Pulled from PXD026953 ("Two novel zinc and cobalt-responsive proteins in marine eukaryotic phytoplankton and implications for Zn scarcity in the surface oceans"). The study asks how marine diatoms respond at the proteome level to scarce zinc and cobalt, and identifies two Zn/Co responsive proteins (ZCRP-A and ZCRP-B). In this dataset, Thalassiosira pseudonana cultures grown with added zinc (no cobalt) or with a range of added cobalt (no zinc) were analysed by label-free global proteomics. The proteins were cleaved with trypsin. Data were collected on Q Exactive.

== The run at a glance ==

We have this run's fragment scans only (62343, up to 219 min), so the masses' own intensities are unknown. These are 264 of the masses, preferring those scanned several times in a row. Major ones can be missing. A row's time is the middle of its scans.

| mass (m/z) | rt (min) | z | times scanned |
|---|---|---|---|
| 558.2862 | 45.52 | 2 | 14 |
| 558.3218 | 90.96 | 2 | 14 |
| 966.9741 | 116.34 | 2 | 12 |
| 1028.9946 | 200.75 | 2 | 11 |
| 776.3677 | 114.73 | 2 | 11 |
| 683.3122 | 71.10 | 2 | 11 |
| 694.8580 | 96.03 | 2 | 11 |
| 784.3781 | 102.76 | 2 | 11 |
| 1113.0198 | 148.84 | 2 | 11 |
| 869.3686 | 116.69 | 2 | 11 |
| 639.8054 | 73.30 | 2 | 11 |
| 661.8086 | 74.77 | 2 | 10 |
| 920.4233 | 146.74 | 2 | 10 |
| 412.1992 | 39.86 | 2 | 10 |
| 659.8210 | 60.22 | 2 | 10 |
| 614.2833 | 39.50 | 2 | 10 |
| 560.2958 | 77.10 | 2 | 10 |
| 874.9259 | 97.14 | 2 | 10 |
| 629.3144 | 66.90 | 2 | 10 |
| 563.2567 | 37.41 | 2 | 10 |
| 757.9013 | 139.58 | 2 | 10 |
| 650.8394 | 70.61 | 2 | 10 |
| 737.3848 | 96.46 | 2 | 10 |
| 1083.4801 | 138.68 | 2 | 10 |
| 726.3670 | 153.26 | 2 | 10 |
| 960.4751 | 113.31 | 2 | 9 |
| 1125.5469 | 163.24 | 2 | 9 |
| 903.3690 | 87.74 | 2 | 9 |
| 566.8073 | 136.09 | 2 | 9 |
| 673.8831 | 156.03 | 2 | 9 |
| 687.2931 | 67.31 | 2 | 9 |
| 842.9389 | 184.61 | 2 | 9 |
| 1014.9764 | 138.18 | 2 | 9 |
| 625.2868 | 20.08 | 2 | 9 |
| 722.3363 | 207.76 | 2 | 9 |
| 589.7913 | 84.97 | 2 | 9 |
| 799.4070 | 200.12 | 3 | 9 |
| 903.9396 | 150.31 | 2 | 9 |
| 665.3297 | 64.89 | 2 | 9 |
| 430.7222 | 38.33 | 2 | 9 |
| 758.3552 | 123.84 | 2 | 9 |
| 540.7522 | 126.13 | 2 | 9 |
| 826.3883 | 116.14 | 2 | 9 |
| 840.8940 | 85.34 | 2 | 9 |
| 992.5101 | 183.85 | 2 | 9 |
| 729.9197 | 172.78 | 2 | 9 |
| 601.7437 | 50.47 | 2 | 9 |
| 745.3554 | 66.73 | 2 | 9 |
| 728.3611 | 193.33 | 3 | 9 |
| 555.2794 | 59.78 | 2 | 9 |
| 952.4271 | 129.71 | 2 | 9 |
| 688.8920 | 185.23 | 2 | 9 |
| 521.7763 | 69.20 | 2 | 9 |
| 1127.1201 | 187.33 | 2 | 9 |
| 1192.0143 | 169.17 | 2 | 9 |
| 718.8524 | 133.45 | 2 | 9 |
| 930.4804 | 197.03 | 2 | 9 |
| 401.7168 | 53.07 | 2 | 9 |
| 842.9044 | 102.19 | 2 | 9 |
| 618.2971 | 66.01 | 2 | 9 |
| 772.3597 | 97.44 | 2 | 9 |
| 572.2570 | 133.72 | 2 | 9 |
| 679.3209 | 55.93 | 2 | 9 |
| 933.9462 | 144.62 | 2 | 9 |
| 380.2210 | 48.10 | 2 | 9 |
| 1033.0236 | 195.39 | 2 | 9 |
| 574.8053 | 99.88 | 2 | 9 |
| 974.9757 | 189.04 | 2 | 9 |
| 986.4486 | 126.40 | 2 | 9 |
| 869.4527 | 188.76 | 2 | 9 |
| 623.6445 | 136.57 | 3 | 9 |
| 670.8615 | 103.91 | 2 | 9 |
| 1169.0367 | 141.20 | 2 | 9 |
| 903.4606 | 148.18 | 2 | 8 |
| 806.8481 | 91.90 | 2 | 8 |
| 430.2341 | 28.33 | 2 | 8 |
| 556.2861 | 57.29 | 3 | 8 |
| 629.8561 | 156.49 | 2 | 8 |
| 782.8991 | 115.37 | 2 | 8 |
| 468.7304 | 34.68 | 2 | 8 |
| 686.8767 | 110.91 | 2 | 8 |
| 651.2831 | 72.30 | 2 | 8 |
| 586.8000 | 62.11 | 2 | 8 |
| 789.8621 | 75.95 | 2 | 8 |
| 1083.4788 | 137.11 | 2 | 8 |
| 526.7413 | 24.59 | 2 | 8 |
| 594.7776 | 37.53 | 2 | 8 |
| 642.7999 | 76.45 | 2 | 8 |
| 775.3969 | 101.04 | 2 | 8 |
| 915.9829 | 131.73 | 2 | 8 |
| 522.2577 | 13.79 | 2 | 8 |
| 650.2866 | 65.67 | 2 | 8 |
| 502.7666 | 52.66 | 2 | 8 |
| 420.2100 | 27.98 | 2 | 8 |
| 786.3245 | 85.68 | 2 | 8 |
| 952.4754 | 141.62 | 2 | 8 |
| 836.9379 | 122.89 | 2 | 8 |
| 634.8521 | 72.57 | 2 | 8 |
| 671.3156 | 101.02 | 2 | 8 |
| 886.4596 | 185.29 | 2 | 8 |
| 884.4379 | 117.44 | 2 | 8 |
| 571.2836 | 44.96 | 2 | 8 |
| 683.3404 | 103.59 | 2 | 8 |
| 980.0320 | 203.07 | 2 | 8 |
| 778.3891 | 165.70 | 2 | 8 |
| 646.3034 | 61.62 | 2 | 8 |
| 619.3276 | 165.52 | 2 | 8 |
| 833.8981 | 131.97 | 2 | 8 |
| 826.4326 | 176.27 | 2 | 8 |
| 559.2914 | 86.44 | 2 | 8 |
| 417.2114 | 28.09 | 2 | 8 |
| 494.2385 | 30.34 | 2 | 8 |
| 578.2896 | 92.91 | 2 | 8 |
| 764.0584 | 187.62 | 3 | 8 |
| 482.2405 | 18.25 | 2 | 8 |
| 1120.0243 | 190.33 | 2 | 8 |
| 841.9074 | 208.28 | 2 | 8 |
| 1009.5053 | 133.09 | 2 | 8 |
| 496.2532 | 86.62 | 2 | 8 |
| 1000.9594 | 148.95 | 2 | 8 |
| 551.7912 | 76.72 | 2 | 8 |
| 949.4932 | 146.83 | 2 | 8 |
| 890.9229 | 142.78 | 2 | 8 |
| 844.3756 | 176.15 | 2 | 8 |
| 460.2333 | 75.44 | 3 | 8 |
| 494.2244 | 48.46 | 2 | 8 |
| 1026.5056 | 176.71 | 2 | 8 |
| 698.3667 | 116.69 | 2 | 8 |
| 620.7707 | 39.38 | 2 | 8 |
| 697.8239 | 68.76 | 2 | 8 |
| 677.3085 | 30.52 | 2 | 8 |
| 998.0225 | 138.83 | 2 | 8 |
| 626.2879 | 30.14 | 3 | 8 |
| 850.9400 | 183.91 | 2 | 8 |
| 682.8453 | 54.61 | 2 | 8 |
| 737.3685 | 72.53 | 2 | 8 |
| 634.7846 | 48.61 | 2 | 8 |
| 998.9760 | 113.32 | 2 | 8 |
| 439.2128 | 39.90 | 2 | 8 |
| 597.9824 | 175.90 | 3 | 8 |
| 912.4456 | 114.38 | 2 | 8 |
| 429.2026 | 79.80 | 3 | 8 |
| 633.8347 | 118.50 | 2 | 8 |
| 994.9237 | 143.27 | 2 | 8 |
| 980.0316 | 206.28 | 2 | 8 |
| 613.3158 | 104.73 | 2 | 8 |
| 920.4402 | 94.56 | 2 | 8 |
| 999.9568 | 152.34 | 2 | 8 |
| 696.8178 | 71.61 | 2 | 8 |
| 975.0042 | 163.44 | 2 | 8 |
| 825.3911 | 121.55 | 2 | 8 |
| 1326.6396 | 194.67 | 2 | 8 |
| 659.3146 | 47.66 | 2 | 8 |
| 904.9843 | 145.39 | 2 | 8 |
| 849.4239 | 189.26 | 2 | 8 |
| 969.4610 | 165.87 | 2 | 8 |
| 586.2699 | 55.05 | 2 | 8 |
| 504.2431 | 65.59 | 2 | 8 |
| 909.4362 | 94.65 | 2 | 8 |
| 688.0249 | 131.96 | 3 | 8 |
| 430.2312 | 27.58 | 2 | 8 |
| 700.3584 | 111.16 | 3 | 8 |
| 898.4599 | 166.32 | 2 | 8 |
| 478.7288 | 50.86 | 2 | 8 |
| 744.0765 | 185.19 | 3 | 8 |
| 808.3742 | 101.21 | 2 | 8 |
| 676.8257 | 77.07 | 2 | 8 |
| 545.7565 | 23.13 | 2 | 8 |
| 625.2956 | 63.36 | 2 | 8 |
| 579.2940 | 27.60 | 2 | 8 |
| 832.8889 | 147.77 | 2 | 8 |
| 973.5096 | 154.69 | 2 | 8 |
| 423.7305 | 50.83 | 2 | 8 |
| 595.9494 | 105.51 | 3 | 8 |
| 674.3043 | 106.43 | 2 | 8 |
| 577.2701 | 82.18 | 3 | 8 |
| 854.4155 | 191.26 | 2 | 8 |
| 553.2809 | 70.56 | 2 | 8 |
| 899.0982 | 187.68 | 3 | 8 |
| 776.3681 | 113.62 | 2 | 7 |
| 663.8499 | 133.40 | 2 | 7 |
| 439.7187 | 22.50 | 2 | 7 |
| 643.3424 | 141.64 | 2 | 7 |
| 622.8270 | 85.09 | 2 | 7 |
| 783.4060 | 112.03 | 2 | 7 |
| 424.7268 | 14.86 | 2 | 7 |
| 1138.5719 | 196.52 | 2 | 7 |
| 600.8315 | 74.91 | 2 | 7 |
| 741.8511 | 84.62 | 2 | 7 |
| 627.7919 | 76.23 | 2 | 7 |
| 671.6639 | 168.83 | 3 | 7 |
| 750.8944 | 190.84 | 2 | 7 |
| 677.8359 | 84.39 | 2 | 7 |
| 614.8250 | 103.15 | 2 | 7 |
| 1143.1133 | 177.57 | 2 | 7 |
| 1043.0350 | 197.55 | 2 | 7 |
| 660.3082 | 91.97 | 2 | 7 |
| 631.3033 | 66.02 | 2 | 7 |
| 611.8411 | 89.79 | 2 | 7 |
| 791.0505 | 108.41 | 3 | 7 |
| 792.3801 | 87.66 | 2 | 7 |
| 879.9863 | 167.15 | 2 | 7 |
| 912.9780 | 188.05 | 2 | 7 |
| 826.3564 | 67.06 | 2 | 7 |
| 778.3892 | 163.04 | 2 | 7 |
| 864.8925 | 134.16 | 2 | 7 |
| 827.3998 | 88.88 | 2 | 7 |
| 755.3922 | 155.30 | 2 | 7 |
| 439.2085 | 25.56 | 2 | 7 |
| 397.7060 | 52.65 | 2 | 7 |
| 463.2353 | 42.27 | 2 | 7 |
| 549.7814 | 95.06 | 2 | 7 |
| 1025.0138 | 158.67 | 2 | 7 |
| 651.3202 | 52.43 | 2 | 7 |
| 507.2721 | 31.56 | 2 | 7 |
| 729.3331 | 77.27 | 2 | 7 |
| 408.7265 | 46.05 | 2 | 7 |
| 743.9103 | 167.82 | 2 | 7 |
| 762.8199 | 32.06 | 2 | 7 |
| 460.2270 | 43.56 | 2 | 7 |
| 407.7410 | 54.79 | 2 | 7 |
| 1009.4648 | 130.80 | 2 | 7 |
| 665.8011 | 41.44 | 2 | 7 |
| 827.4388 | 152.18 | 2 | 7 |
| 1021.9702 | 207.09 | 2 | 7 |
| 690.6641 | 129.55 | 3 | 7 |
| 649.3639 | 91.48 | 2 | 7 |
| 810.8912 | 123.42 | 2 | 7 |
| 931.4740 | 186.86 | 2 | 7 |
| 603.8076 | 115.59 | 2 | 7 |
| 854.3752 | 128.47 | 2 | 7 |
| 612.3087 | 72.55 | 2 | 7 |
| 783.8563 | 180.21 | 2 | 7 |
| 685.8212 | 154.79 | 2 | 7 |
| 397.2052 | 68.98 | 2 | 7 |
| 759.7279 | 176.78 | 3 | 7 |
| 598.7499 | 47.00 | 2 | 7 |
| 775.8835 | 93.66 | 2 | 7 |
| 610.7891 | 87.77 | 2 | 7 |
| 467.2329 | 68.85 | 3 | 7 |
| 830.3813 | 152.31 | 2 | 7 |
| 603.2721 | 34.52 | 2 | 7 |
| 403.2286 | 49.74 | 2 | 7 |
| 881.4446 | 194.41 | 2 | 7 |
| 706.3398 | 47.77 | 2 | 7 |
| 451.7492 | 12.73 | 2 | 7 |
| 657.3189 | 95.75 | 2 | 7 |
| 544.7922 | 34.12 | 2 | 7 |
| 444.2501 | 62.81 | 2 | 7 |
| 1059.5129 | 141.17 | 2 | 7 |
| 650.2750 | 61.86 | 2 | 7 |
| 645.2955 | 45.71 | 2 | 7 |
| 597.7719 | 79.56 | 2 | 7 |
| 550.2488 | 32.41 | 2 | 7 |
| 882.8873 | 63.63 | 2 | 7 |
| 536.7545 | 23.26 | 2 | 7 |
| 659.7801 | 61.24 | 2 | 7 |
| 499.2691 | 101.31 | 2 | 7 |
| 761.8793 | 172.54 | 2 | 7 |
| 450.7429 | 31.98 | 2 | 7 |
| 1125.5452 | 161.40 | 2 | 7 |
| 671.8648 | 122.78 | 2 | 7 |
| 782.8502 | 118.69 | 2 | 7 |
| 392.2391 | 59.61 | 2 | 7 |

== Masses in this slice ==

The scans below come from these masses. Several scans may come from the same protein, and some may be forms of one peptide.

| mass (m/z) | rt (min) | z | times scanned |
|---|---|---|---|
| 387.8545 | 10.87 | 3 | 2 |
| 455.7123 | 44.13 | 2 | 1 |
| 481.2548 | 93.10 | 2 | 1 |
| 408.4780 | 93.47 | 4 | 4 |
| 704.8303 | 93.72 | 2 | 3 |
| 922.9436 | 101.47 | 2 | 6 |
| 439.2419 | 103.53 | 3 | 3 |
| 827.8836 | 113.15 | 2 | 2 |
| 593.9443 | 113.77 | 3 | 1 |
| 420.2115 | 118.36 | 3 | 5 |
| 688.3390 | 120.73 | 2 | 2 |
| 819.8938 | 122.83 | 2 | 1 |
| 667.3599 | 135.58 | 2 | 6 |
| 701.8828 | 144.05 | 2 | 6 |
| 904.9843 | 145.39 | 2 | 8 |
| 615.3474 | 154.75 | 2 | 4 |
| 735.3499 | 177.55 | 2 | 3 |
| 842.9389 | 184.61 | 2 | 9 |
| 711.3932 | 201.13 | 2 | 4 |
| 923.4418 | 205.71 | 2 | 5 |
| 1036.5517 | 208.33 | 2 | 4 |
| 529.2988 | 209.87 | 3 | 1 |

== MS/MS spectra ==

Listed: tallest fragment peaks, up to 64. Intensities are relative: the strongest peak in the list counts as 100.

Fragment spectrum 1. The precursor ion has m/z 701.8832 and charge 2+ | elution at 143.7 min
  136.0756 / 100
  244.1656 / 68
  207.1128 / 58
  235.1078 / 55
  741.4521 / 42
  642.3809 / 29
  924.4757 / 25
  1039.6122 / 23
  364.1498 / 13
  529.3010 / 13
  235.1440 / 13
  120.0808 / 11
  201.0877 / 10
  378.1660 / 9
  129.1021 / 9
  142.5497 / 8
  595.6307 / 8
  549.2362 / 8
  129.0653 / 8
Peak annotations:
129.1021 y_1-H2O
136.0756 imm. Y
201.0877 internal AE
207.1128 a_2
235.1078 b_2
244.1656 y_2
364.1498 b_3
529.3010 y_5
549.2362 b_5
642.3809 y_6
741.4521 y_7
1039.6122 y_10
Interpretation: YAEANIVLGDIPK [high]
Protein: Pyruvate carboxylase (THAPSDRAFT_269908, B8CE42, Thalassiosira pseudonana)

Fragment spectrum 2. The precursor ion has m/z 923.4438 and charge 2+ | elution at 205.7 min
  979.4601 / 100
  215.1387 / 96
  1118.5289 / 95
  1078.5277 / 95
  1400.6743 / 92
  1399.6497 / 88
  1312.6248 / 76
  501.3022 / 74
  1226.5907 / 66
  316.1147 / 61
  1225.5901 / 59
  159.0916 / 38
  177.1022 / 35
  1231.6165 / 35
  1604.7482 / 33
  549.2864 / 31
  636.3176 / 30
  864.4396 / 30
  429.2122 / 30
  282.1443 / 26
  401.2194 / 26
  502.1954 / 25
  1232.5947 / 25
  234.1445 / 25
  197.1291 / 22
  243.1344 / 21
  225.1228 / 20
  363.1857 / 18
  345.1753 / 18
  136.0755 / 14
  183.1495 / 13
Peak annotations:
215.1387 a_2
225.1228 b_2-H2O
234.1445 y_2
243.1344 b_2
282.1443 b_3-H2O
345.1753 y_3-H2O
363.1857 y_3
429.2122 b_4-H2O
549.2864 y_5
636.3176 y_6
864.4396 y_8
979.4601 y_9
1078.5277 y_10
1225.5901 y_11
1226.5907 y_11 13C
1312.6248 y_12
1399.6497 y_13
Interpretation: EIGFSSFVDDLSSVESK [high]
Protein: methionine adenosyltransferase (AMS1, B8BY55, Thalassiosira pseudonana)

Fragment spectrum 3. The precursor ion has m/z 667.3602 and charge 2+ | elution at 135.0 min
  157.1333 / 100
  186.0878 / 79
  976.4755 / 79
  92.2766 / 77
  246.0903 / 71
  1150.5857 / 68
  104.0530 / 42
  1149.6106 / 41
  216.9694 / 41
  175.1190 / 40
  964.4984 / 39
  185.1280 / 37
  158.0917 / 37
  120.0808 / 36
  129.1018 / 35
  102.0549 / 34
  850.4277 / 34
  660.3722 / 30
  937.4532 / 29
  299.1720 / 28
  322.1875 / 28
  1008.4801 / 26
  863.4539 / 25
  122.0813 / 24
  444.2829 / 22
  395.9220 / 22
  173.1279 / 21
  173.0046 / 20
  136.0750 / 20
Peak annotations:
102.0549 imm. E
120.0808 imm. F
157.1333 a_2
158.0917 y_1-NH3
175.1190 y_1
185.1280 b_2
186.0878 internal AGG
299.1720 b_4
863.4539 y_7
964.4984 y_8
1149.6106 y_11
Interpretation: IAGGATFEEIGLR [medium]
Protein: Pyruvate carboxylase (THAPSDRAFT_269908, B8CE42, Thalassiosira pseudonana), if the peptide is right

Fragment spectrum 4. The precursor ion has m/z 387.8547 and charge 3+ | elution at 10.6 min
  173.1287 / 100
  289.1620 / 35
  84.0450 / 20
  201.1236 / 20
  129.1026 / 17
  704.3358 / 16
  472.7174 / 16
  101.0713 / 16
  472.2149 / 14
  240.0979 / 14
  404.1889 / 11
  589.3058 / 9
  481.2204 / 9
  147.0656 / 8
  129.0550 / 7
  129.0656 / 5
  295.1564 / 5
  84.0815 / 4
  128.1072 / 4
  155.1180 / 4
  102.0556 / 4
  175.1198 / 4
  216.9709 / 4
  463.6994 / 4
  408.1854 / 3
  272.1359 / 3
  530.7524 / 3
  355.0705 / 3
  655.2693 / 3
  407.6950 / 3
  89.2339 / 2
Peak annotations:
84.0450 imm. E-H2O
84.0815 imm. K-NH3
101.0713 imm. Q
102.0556 imm. E
173.1287 a_2
175.1198 y_1
201.1236 b_2
272.1359 y_2-NH3
289.1620 y_2
295.1564 y_5(2+)
404.1889 y_3
407.6950 y_7-H2O(2+)
408.1854 y_7-NH3(2+)
472.2149 y_8-H2O(2+)
472.7174 y_8-H2O(2+) 13C
481.2204 y_8(2+)
530.7524 y_9(2+)
589.3058 y_5
704.3358 y_6
Interpretation: TVEQDGKDNR [high]
Protein: methionine adenosyltransferase (AMS1, B8BY55, Thalassiosira pseudonana)

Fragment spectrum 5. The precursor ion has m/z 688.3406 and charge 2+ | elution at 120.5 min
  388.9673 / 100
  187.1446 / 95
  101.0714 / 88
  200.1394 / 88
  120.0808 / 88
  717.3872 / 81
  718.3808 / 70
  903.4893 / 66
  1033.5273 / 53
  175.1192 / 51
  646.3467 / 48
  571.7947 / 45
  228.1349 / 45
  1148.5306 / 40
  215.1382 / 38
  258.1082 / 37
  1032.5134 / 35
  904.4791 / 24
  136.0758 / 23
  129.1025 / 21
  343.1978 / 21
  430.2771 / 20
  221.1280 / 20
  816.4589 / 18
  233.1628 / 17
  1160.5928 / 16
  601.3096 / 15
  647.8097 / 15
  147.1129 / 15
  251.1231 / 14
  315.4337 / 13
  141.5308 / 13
Peak annotations:
175.1192 y_1
200.1394 a_2
228.1349 b_2
718.3808 y_6
1033.5273 y_9
1148.5306 y_10
Interpretation: NLDDTVTDDVLR [medium]
Protein: Polyadenylate-binding protein (pabA, B8CFU7, Thalassiosira pseudonana), if the peptide is right
Further peaks fit a co-eluting peptide: TLQESVASELAAR/2 at m/z 687.86, with b_2 215.1382, b_3 343.1978, y_4 430.2771, y_7 717.3872, y_8 816.4589, y_9 903.4893, y_11 1160.5928

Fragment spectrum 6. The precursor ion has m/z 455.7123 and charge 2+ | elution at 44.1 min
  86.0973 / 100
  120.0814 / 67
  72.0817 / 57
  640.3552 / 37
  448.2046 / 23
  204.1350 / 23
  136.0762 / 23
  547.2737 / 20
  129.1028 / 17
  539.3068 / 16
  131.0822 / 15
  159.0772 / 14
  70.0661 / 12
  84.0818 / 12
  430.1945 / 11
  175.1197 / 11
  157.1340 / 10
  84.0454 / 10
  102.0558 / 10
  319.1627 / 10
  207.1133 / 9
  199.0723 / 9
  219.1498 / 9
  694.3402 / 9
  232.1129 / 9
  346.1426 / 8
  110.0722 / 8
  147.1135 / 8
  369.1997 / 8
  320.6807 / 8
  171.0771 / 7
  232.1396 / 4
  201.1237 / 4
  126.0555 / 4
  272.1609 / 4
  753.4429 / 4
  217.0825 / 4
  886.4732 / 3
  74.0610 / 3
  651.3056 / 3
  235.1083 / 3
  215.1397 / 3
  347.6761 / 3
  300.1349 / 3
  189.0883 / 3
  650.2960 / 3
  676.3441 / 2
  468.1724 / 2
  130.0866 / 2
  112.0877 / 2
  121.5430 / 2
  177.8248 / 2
Peak annotations:
72.0817 imm. V
84.0454 imm. E-H2O
84.0818 imm. K-NH3
102.0558 a_1
120.0814 imm. F
129.1028 y_1-H2O
130.0866 y_1-NH3
147.1135 y_1
189.0883 a_2
199.0723 b_2-H2O
204.1350 y_2
207.1133 internal SF-CO
217.0825 b_2
235.1083 internal SF
319.1627 y_3
346.1426 b_3-H2O
347.6761 y_6(2+)
430.1945 y_4-H2O
448.2046 y_4
547.2737 y_5
694.3402 y_6
Interpretation: ESFVEDGK [high]
Protein: methionine adenosyltransferase (AMS1, B8BY55, Thalassiosira pseudonana)

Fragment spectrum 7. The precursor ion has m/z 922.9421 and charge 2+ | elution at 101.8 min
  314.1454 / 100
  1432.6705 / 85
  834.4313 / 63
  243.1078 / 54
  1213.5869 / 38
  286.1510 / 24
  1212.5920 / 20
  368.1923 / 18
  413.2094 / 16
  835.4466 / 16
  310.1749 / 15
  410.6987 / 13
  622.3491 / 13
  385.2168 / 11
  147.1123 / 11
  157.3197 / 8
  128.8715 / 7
Peak annotations:
147.1123 y_1
243.1078 b_3
286.1510 a_4
310.1749 y_2
314.1454 b_4
385.2168 a_5
413.2094 b_5
622.3491 y_5
834.4313 y_7
1212.5920 y_10
1432.6705 y_12
Interpretation: GANAVGYTNYPDNVVYK [high]
Protein: Pyruvate carboxylase (THAPSDRAFT_269908, B8CE42, Thalassiosira pseudonana)

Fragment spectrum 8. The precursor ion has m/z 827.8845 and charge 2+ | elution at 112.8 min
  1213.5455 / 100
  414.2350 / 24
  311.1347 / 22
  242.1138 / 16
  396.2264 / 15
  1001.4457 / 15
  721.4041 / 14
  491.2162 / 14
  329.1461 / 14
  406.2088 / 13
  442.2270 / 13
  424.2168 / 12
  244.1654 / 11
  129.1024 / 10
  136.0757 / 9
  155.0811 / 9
Peak annotations:
129.1024 y_1-H2O
136.0757 imm. Y
155.0811 b_2
242.1138 b_3
311.1347 b_4-H2O
329.1461 b_4
414.2350 a_5
424.2168 b_5-H2O
442.2270 b_5
1001.4457 y_8
1213.5455 y_10
Interpretation: PGSSLPDYNFEEATK [fairly high]
Protein: Pyruvate carboxylase (THAPSDRAFT_269908, B8CE42, Thalassiosira pseudonana)

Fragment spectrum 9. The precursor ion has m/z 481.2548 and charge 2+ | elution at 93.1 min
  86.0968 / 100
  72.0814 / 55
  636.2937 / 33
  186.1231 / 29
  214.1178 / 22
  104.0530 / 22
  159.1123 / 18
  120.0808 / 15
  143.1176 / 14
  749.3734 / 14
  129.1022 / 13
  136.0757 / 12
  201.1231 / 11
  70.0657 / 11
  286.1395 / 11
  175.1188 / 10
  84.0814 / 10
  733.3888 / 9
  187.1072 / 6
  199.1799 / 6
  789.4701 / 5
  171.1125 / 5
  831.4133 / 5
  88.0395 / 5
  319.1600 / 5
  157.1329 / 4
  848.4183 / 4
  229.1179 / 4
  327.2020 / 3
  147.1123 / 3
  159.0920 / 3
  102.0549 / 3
Peak annotations:
84.0814 imm. K-NH3
86.0968 imm. L/I
88.0395 imm. D
104.0530 imm. M
129.1022 y_1-H2O
147.1123 y_1
186.1231 y_2-H2O
187.1072 y_2-NH3
201.1231 a_2
229.1179 b_2
286.1395 b_3
319.1600 y_3
733.3888 y_7
848.4183 y_8
Interpretation: LDGMLIDGK [medium]
Protein: Polyadenylate-binding protein (pabA, B8CFU7, Thalassiosira pseudonana), if the peptide is right

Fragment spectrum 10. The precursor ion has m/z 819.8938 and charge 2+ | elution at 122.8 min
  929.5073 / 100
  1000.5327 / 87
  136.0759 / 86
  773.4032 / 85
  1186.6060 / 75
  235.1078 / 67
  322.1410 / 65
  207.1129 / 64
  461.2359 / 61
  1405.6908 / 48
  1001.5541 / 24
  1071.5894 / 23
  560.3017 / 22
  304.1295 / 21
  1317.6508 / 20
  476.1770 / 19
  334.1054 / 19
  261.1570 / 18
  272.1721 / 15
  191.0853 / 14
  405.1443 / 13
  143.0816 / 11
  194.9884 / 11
Peak annotations:
136.0759 imm. Y
143.0816 internal AA
207.1129 a_2
235.1078 b_2
261.1570 y_2
304.1295 b_3-H2O
322.1410 b_3
334.1054 internal SMD
405.1443 internal ASMD
461.2359 y_4
560.3017 y_5
773.4032 y_8
929.5073 y_10
1000.5327 y_11
1071.5894 y_12
1186.6060 y_13
1317.6508 y_14
Interpretation: YASMDAAGVAAAVAENK [high]
Protein: methionine adenosyltransferase (AMS1, B8BY55, Thalassiosira pseudonana)

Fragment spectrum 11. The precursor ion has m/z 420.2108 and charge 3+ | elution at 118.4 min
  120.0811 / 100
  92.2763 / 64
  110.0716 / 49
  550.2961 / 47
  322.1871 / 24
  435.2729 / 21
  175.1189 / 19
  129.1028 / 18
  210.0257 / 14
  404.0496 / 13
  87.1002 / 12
Peak annotations:
110.0716 imm. H
120.0811 imm. F
175.1189 y_1
322.1871 y_2
435.2729 y_3
550.2961 y_4
Interpretation: QAHDSGIDIFR [fairly high]
Protein: Pyruvate carboxylase (THAPSDRAFT_269908, B8CE42, Thalassiosira pseudonana)

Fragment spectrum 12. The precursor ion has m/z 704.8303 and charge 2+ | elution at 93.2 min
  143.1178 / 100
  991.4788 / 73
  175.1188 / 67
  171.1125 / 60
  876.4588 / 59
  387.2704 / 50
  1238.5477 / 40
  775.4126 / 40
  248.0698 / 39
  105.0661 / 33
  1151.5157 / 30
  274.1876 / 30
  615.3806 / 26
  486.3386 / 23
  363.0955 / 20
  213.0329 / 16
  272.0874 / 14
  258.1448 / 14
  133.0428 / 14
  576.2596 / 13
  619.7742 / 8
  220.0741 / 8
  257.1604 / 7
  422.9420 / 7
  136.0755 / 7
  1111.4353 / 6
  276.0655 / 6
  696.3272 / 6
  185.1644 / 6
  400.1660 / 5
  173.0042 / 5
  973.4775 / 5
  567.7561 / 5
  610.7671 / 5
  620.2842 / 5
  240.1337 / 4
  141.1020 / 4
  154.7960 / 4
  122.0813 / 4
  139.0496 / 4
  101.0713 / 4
Peak annotations:
133.0428 imm. C(cam)
143.1178 a_2
171.1125 b_2
175.1188 y_1
220.0741 internal SC(+57.02)-CO
240.1337 b_3-H2O
248.0698 internal SC(+57.02)
257.1604 y_2-NH3
258.1448 b_3
274.1876 y_2
276.0655 internal C(+57.02)D
363.0955 internal SC(+57.02)D
387.2704 y_3
400.1660 b_4-H2O
486.3386 y_4
576.2596 y_9(2+)
610.7671 y_10-H2O(2+)
615.3806 y_5
619.7742 y_10(2+)
775.4126 y_6
876.4588 y_7
973.4775 y_8-H2O
991.4788 y_8
1151.5157 y_9
1238.5477 y_10
Interpretation: GLSC(+57.02)DTC(+57.02)EVLVR [high]
Protein: methionine adenosyltransferase (AMS1, B8BY55, Thalassiosira pseudonana)

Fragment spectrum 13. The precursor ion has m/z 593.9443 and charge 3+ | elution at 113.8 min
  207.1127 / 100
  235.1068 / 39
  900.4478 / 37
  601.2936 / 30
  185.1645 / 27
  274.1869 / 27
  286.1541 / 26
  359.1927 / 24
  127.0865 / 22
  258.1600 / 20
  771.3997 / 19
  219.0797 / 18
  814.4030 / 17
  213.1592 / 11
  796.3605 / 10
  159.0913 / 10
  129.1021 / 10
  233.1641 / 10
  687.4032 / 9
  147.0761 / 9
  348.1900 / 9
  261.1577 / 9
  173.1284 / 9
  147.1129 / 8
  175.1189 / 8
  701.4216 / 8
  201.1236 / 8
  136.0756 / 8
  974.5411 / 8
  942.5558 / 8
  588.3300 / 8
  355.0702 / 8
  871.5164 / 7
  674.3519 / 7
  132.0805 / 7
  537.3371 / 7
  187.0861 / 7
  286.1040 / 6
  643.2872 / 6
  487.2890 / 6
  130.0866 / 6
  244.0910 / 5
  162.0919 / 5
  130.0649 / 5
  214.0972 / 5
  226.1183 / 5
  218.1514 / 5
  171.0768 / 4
Peak annotations:
129.1021 y_1-H2O
130.0866 y_1-NH3
147.1129 y_1
207.1127 a_2
235.1068 b_2
348.1900 b_3
359.1927 y_3
643.2872 y_12(2+)
796.3605 y_7
Interpretation: SFLFSSESVNEGHPDK [fairly high]
Protein: methionine adenosyltransferase (AMS1, B8BY55, Thalassiosira pseudonana)

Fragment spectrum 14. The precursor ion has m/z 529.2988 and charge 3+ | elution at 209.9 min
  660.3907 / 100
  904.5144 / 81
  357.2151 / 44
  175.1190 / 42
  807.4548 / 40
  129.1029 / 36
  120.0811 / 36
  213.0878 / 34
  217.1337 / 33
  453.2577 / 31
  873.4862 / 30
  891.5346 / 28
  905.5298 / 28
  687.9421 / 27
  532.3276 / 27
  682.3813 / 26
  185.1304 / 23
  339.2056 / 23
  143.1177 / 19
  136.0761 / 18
Peak annotations:
120.0811 imm. F
175.1190 y_1
213.0878 internal PD
339.2056 b_3-H2O
357.2151 b_3
532.3276 y_4
660.3907 y_5
682.3813 b_6
807.4548 y_6
904.5144 y_7
Interpretation: EKVPDIPFQMLLR [high]
Protein: Pyruvate carboxylase (THAPSDRAFT_269908, B8CE42, Thalassiosira pseudonana)

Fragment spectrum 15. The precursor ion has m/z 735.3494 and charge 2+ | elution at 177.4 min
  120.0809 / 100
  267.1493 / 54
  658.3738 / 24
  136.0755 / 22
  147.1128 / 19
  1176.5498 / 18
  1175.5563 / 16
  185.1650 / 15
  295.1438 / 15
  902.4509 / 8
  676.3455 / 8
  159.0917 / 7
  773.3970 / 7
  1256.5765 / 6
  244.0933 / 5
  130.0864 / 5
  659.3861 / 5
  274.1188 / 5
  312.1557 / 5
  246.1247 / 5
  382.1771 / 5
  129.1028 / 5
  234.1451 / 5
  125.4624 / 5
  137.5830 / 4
Peak annotations:
120.0809 imm. F
129.1028 y_1-H2O
130.0864 y_1-NH3
147.1128 y_1
159.0917 imm. W
234.1451 y_2
246.1247 internal SW-CO
267.1493 a_2
274.1188 internal SW
295.1438 b_2
312.1557 internal DPV
382.1771 b_3
658.3738 y_6
773.3970 y_7
902.4509 y_8
1175.5563 y_10
1176.5498 y_10 13C
Interpretation: FFSWEDPVDLSK [high]
Protein: methionine adenosyltransferase (AMS1, B8BY55, Thalassiosira pseudonana)

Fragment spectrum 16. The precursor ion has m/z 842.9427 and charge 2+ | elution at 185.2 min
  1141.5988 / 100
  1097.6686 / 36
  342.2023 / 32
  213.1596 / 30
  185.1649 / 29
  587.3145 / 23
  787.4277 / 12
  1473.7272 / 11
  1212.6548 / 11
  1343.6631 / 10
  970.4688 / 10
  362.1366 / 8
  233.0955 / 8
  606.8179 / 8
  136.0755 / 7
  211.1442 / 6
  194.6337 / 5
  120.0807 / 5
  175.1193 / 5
Peak annotations:
175.1193 y_1
185.1649 a_2
211.1442 internal LP
213.1596 b_2
342.2023 b_3
587.3145 y_5
606.8179 y_11(2+)
787.4277 y_7
1141.5988 y_10
1212.6548 y_11
1343.6631 y_12
Interpretation: VIEMAPAWSLPDSLR [high]
Protein: Pyruvate carboxylase (THAPSDRAFT_269908, B8CE42, Thalassiosira pseudonana)

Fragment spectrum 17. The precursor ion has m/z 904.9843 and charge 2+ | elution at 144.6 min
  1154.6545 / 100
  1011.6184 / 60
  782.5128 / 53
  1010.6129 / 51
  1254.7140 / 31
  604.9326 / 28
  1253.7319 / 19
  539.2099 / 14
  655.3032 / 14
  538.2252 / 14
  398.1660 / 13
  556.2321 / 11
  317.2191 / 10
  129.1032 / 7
Peak annotations:
129.1032 y_1-H2O
317.2191 y_3
398.1660 internal GPNE
538.2252 b_6-H2O
539.2099 b_6-NH3
556.2321 b_6
655.3032 b_7
782.5128 y_8
1010.6129 y_10
1011.6184 y_10 13C
1154.6545 y_12
1253.7319 y_13
Interpretation: ASGPNEVGSPMPGVIVGLK [fairly high]
Protein: Pyruvate carboxylase (THAPSDRAFT_269908, B8CE42, Thalassiosira pseudonana)

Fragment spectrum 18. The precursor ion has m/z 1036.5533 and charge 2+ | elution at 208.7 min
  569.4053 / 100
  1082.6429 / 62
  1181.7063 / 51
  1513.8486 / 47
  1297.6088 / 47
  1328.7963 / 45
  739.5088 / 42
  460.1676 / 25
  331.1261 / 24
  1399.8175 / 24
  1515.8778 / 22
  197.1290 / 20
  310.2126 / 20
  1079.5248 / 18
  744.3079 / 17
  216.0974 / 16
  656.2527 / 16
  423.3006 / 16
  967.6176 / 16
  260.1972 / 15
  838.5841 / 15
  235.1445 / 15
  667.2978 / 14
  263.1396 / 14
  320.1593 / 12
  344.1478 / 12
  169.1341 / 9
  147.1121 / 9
Peak annotations:
147.1121 y_1
169.1341 internal PV-CO
197.1290 internal PV
216.0974 b_2
260.1972 y_2
310.2126 internal LPV
331.1261 b_3
344.1478 internal DEV
460.1676 b_4
569.4053 y_5
656.2527 b_6-NH3
739.5088 y_7
744.3079 b_7
838.5841 y_8
967.6176 y_9
1082.6429 y_10
1181.7063 y_11
1328.7963 y_12
1399.8175 y_13
1513.8486 y_14
Interpretation: TNDEVNAFVDEVGLPVIIK [high]
Protein: Pyruvate carboxylase (THAPSDRAFT_269908, B8CE42, Thalassiosira pseudonana)

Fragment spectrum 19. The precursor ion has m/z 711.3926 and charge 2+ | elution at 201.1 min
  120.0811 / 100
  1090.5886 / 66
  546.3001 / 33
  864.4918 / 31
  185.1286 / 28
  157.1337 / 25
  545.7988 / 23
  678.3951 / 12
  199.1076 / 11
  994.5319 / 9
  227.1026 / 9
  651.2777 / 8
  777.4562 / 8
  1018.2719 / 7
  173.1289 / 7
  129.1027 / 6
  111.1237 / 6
Peak annotations:
120.0811 imm. F
157.1337 a_2
185.1286 b_2
199.1076 internal PE-CO
227.1026 internal PE
545.7988 y_9(2+)
678.3951 y_5
777.4562 y_6
864.4918 y_7
1090.5886 y_9
Interpretation: LAFPESVVQYLR [fairly high]
Protein: Pyruvate carboxylase (THAPSDRAFT_269908, B8CE42, Thalassiosira pseudonana)

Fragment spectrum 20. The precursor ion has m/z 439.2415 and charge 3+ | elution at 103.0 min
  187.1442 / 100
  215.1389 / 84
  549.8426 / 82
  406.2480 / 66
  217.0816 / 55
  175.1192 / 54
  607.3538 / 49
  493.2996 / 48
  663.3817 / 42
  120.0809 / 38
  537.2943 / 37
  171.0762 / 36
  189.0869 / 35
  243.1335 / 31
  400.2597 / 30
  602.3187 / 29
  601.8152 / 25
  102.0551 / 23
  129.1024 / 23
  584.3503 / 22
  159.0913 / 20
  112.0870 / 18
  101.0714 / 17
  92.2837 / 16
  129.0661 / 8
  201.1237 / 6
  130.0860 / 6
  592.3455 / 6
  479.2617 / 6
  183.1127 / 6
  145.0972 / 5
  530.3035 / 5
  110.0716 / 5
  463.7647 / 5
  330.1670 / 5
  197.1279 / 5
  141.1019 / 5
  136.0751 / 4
Peak annotations:
102.0551 imm. E
112.0870 imm. R-NH3
120.0809 imm. F
175.1192 y_1
215.1389 a_2
243.1335 b_2
406.2480 y_8(2+)
463.7647 y_9(2+)
537.2943 y_10(2+)
584.3503 y_6
601.8152 y_11(2+)
602.3187 y_11(2+) 13C
Interpretation: LEFDARPGALAR [high]
Protein: methionine adenosyltransferase (AMS1, B8BY55, Thalassiosira pseudonana)

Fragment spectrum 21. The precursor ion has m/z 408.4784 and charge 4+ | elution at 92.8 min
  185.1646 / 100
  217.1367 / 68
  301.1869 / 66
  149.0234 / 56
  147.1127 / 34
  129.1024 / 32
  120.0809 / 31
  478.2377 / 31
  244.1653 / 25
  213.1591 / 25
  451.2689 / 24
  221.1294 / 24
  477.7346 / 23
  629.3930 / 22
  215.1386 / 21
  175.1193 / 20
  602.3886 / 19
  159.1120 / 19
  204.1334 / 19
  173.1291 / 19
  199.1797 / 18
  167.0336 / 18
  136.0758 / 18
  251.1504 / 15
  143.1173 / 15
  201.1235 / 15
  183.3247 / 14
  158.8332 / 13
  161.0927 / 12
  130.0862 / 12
Peak annotations:
129.1024 y_1-H2O
130.0862 y_1-NH3
147.1127 y_1
204.1334 y_2
251.1504 b_2
301.1869 y_3
451.2689 b_4
477.7346 y_9(2+)
Interpretation: IHTVLISTQHAEPGK [fairly high]
Protein: methionine adenosyltransferase (AMS1, B8BY55, Thalassiosira pseudonana)

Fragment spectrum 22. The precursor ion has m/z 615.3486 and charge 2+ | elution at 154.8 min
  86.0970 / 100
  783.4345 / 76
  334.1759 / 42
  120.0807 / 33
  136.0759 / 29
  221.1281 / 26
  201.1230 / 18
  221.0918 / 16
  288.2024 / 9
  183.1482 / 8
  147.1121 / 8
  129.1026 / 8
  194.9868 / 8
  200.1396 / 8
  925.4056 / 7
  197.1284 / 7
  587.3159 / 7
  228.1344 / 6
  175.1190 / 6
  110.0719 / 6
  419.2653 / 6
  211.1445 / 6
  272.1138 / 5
Peak annotations:
86.0970 imm. L/I
136.0759 imm. Y
175.1190 y_1
183.1482 internal IP-CO
197.1284 internal PV
211.1445 internal IP
221.0918 b_2
288.2024 y_2
334.1759 b_3
587.3159 y_5
783.4345 y_7
Interpretation: YGLIPVPSDLR [high]
Protein: PBP domain-containing protein (THAPSDRAFT_262506, B8C2R7, Thalassiosira pseudonana)

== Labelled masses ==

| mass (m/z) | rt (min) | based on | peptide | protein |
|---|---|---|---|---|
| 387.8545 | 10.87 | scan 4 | TVEQDGKDNR | AMS1 |
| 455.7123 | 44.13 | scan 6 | ESFVEDGK | AMS1 |
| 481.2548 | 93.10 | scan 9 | LDGMLIDGK (uncertain) | pabA, if the peptide is right |
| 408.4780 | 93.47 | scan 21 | IHTVLISTQHAEPGK | AMS1 |
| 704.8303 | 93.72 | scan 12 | GLSC(+57.02)DTC(+57.02)EVLVR | AMS1 |
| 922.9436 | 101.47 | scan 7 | GANAVGYTNYPDNVVYK | Pyruvate carboxylase (B8CE42) |
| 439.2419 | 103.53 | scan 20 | LEFDARPGALAR | AMS1 |
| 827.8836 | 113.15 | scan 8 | PGSSLPDYNFEEATK | Pyruvate carboxylase (B8CE42) |
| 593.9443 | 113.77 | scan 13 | SFLFSSESVNEGHPDK | AMS1 |
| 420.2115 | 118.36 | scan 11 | QAHDSGIDIFR | Pyruvate carboxylase (B8CE42) |
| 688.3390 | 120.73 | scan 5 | NLDDTVTDDVLR (uncertain) | pabA, if the peptide is right |
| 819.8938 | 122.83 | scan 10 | YASMDAAGVAAAVAENK | AMS1 |
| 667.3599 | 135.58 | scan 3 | IAGGATFEEIGLR (uncertain) | Pyruvate carboxylase (B8CE42), if the peptide is right |
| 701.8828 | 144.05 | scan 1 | YAEANIVLGDIPK | Pyruvate carboxylase (B8CE42) |
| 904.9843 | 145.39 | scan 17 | ASGPNEVGSPMPGVIVGLK | Pyruvate carboxylase (B8CE42) |
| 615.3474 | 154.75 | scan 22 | YGLIPVPSDLR | PBP domain-containing protein (B8C2R7) |
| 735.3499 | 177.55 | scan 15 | FFSWEDPVDLSK | AMS1 |
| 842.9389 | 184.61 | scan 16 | VIEMAPAWSLPDSLR | Pyruvate carboxylase (B8CE42) |
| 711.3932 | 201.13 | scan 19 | LAFPESVVQYLR | Pyruvate carboxylase (B8CE42) |
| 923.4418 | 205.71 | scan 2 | EIGFSSFVDDLSSVESK | AMS1 |
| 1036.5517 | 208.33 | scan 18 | TNDEVNAFVDEVGLPVIIK | Pyruvate carboxylase (B8CE42) |
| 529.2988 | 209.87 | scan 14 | EKVPDIPFQMLLR | Pyruvate carboxylase (B8CE42) |

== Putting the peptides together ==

- Scans 1, 7, 8, 11, 14, 16, 17, 18 and 19: 9 peptides of Pyruvate carboxylase (THAPSDRAFT_269908, B8CE42, Thalassiosira pseudonana). These scans cover residues 137-155, 235-249, 609-638, 642-652, 869-881, 913-924, 955-969 and 1082-1100 of its 1155 residues. Scan 3 may belong here too.
- Scans 2, 4, 6, 10, 12, 13, 15, 20 and 21: 9 peptides of methionine adenosyltransferase (AMS1, B8BY55, Thalassiosira pseudonana). These scans cover residues 6-21, 78-106, 198-212, 216-225, 387-398, 419-426 and 428-456 of its 465 residues.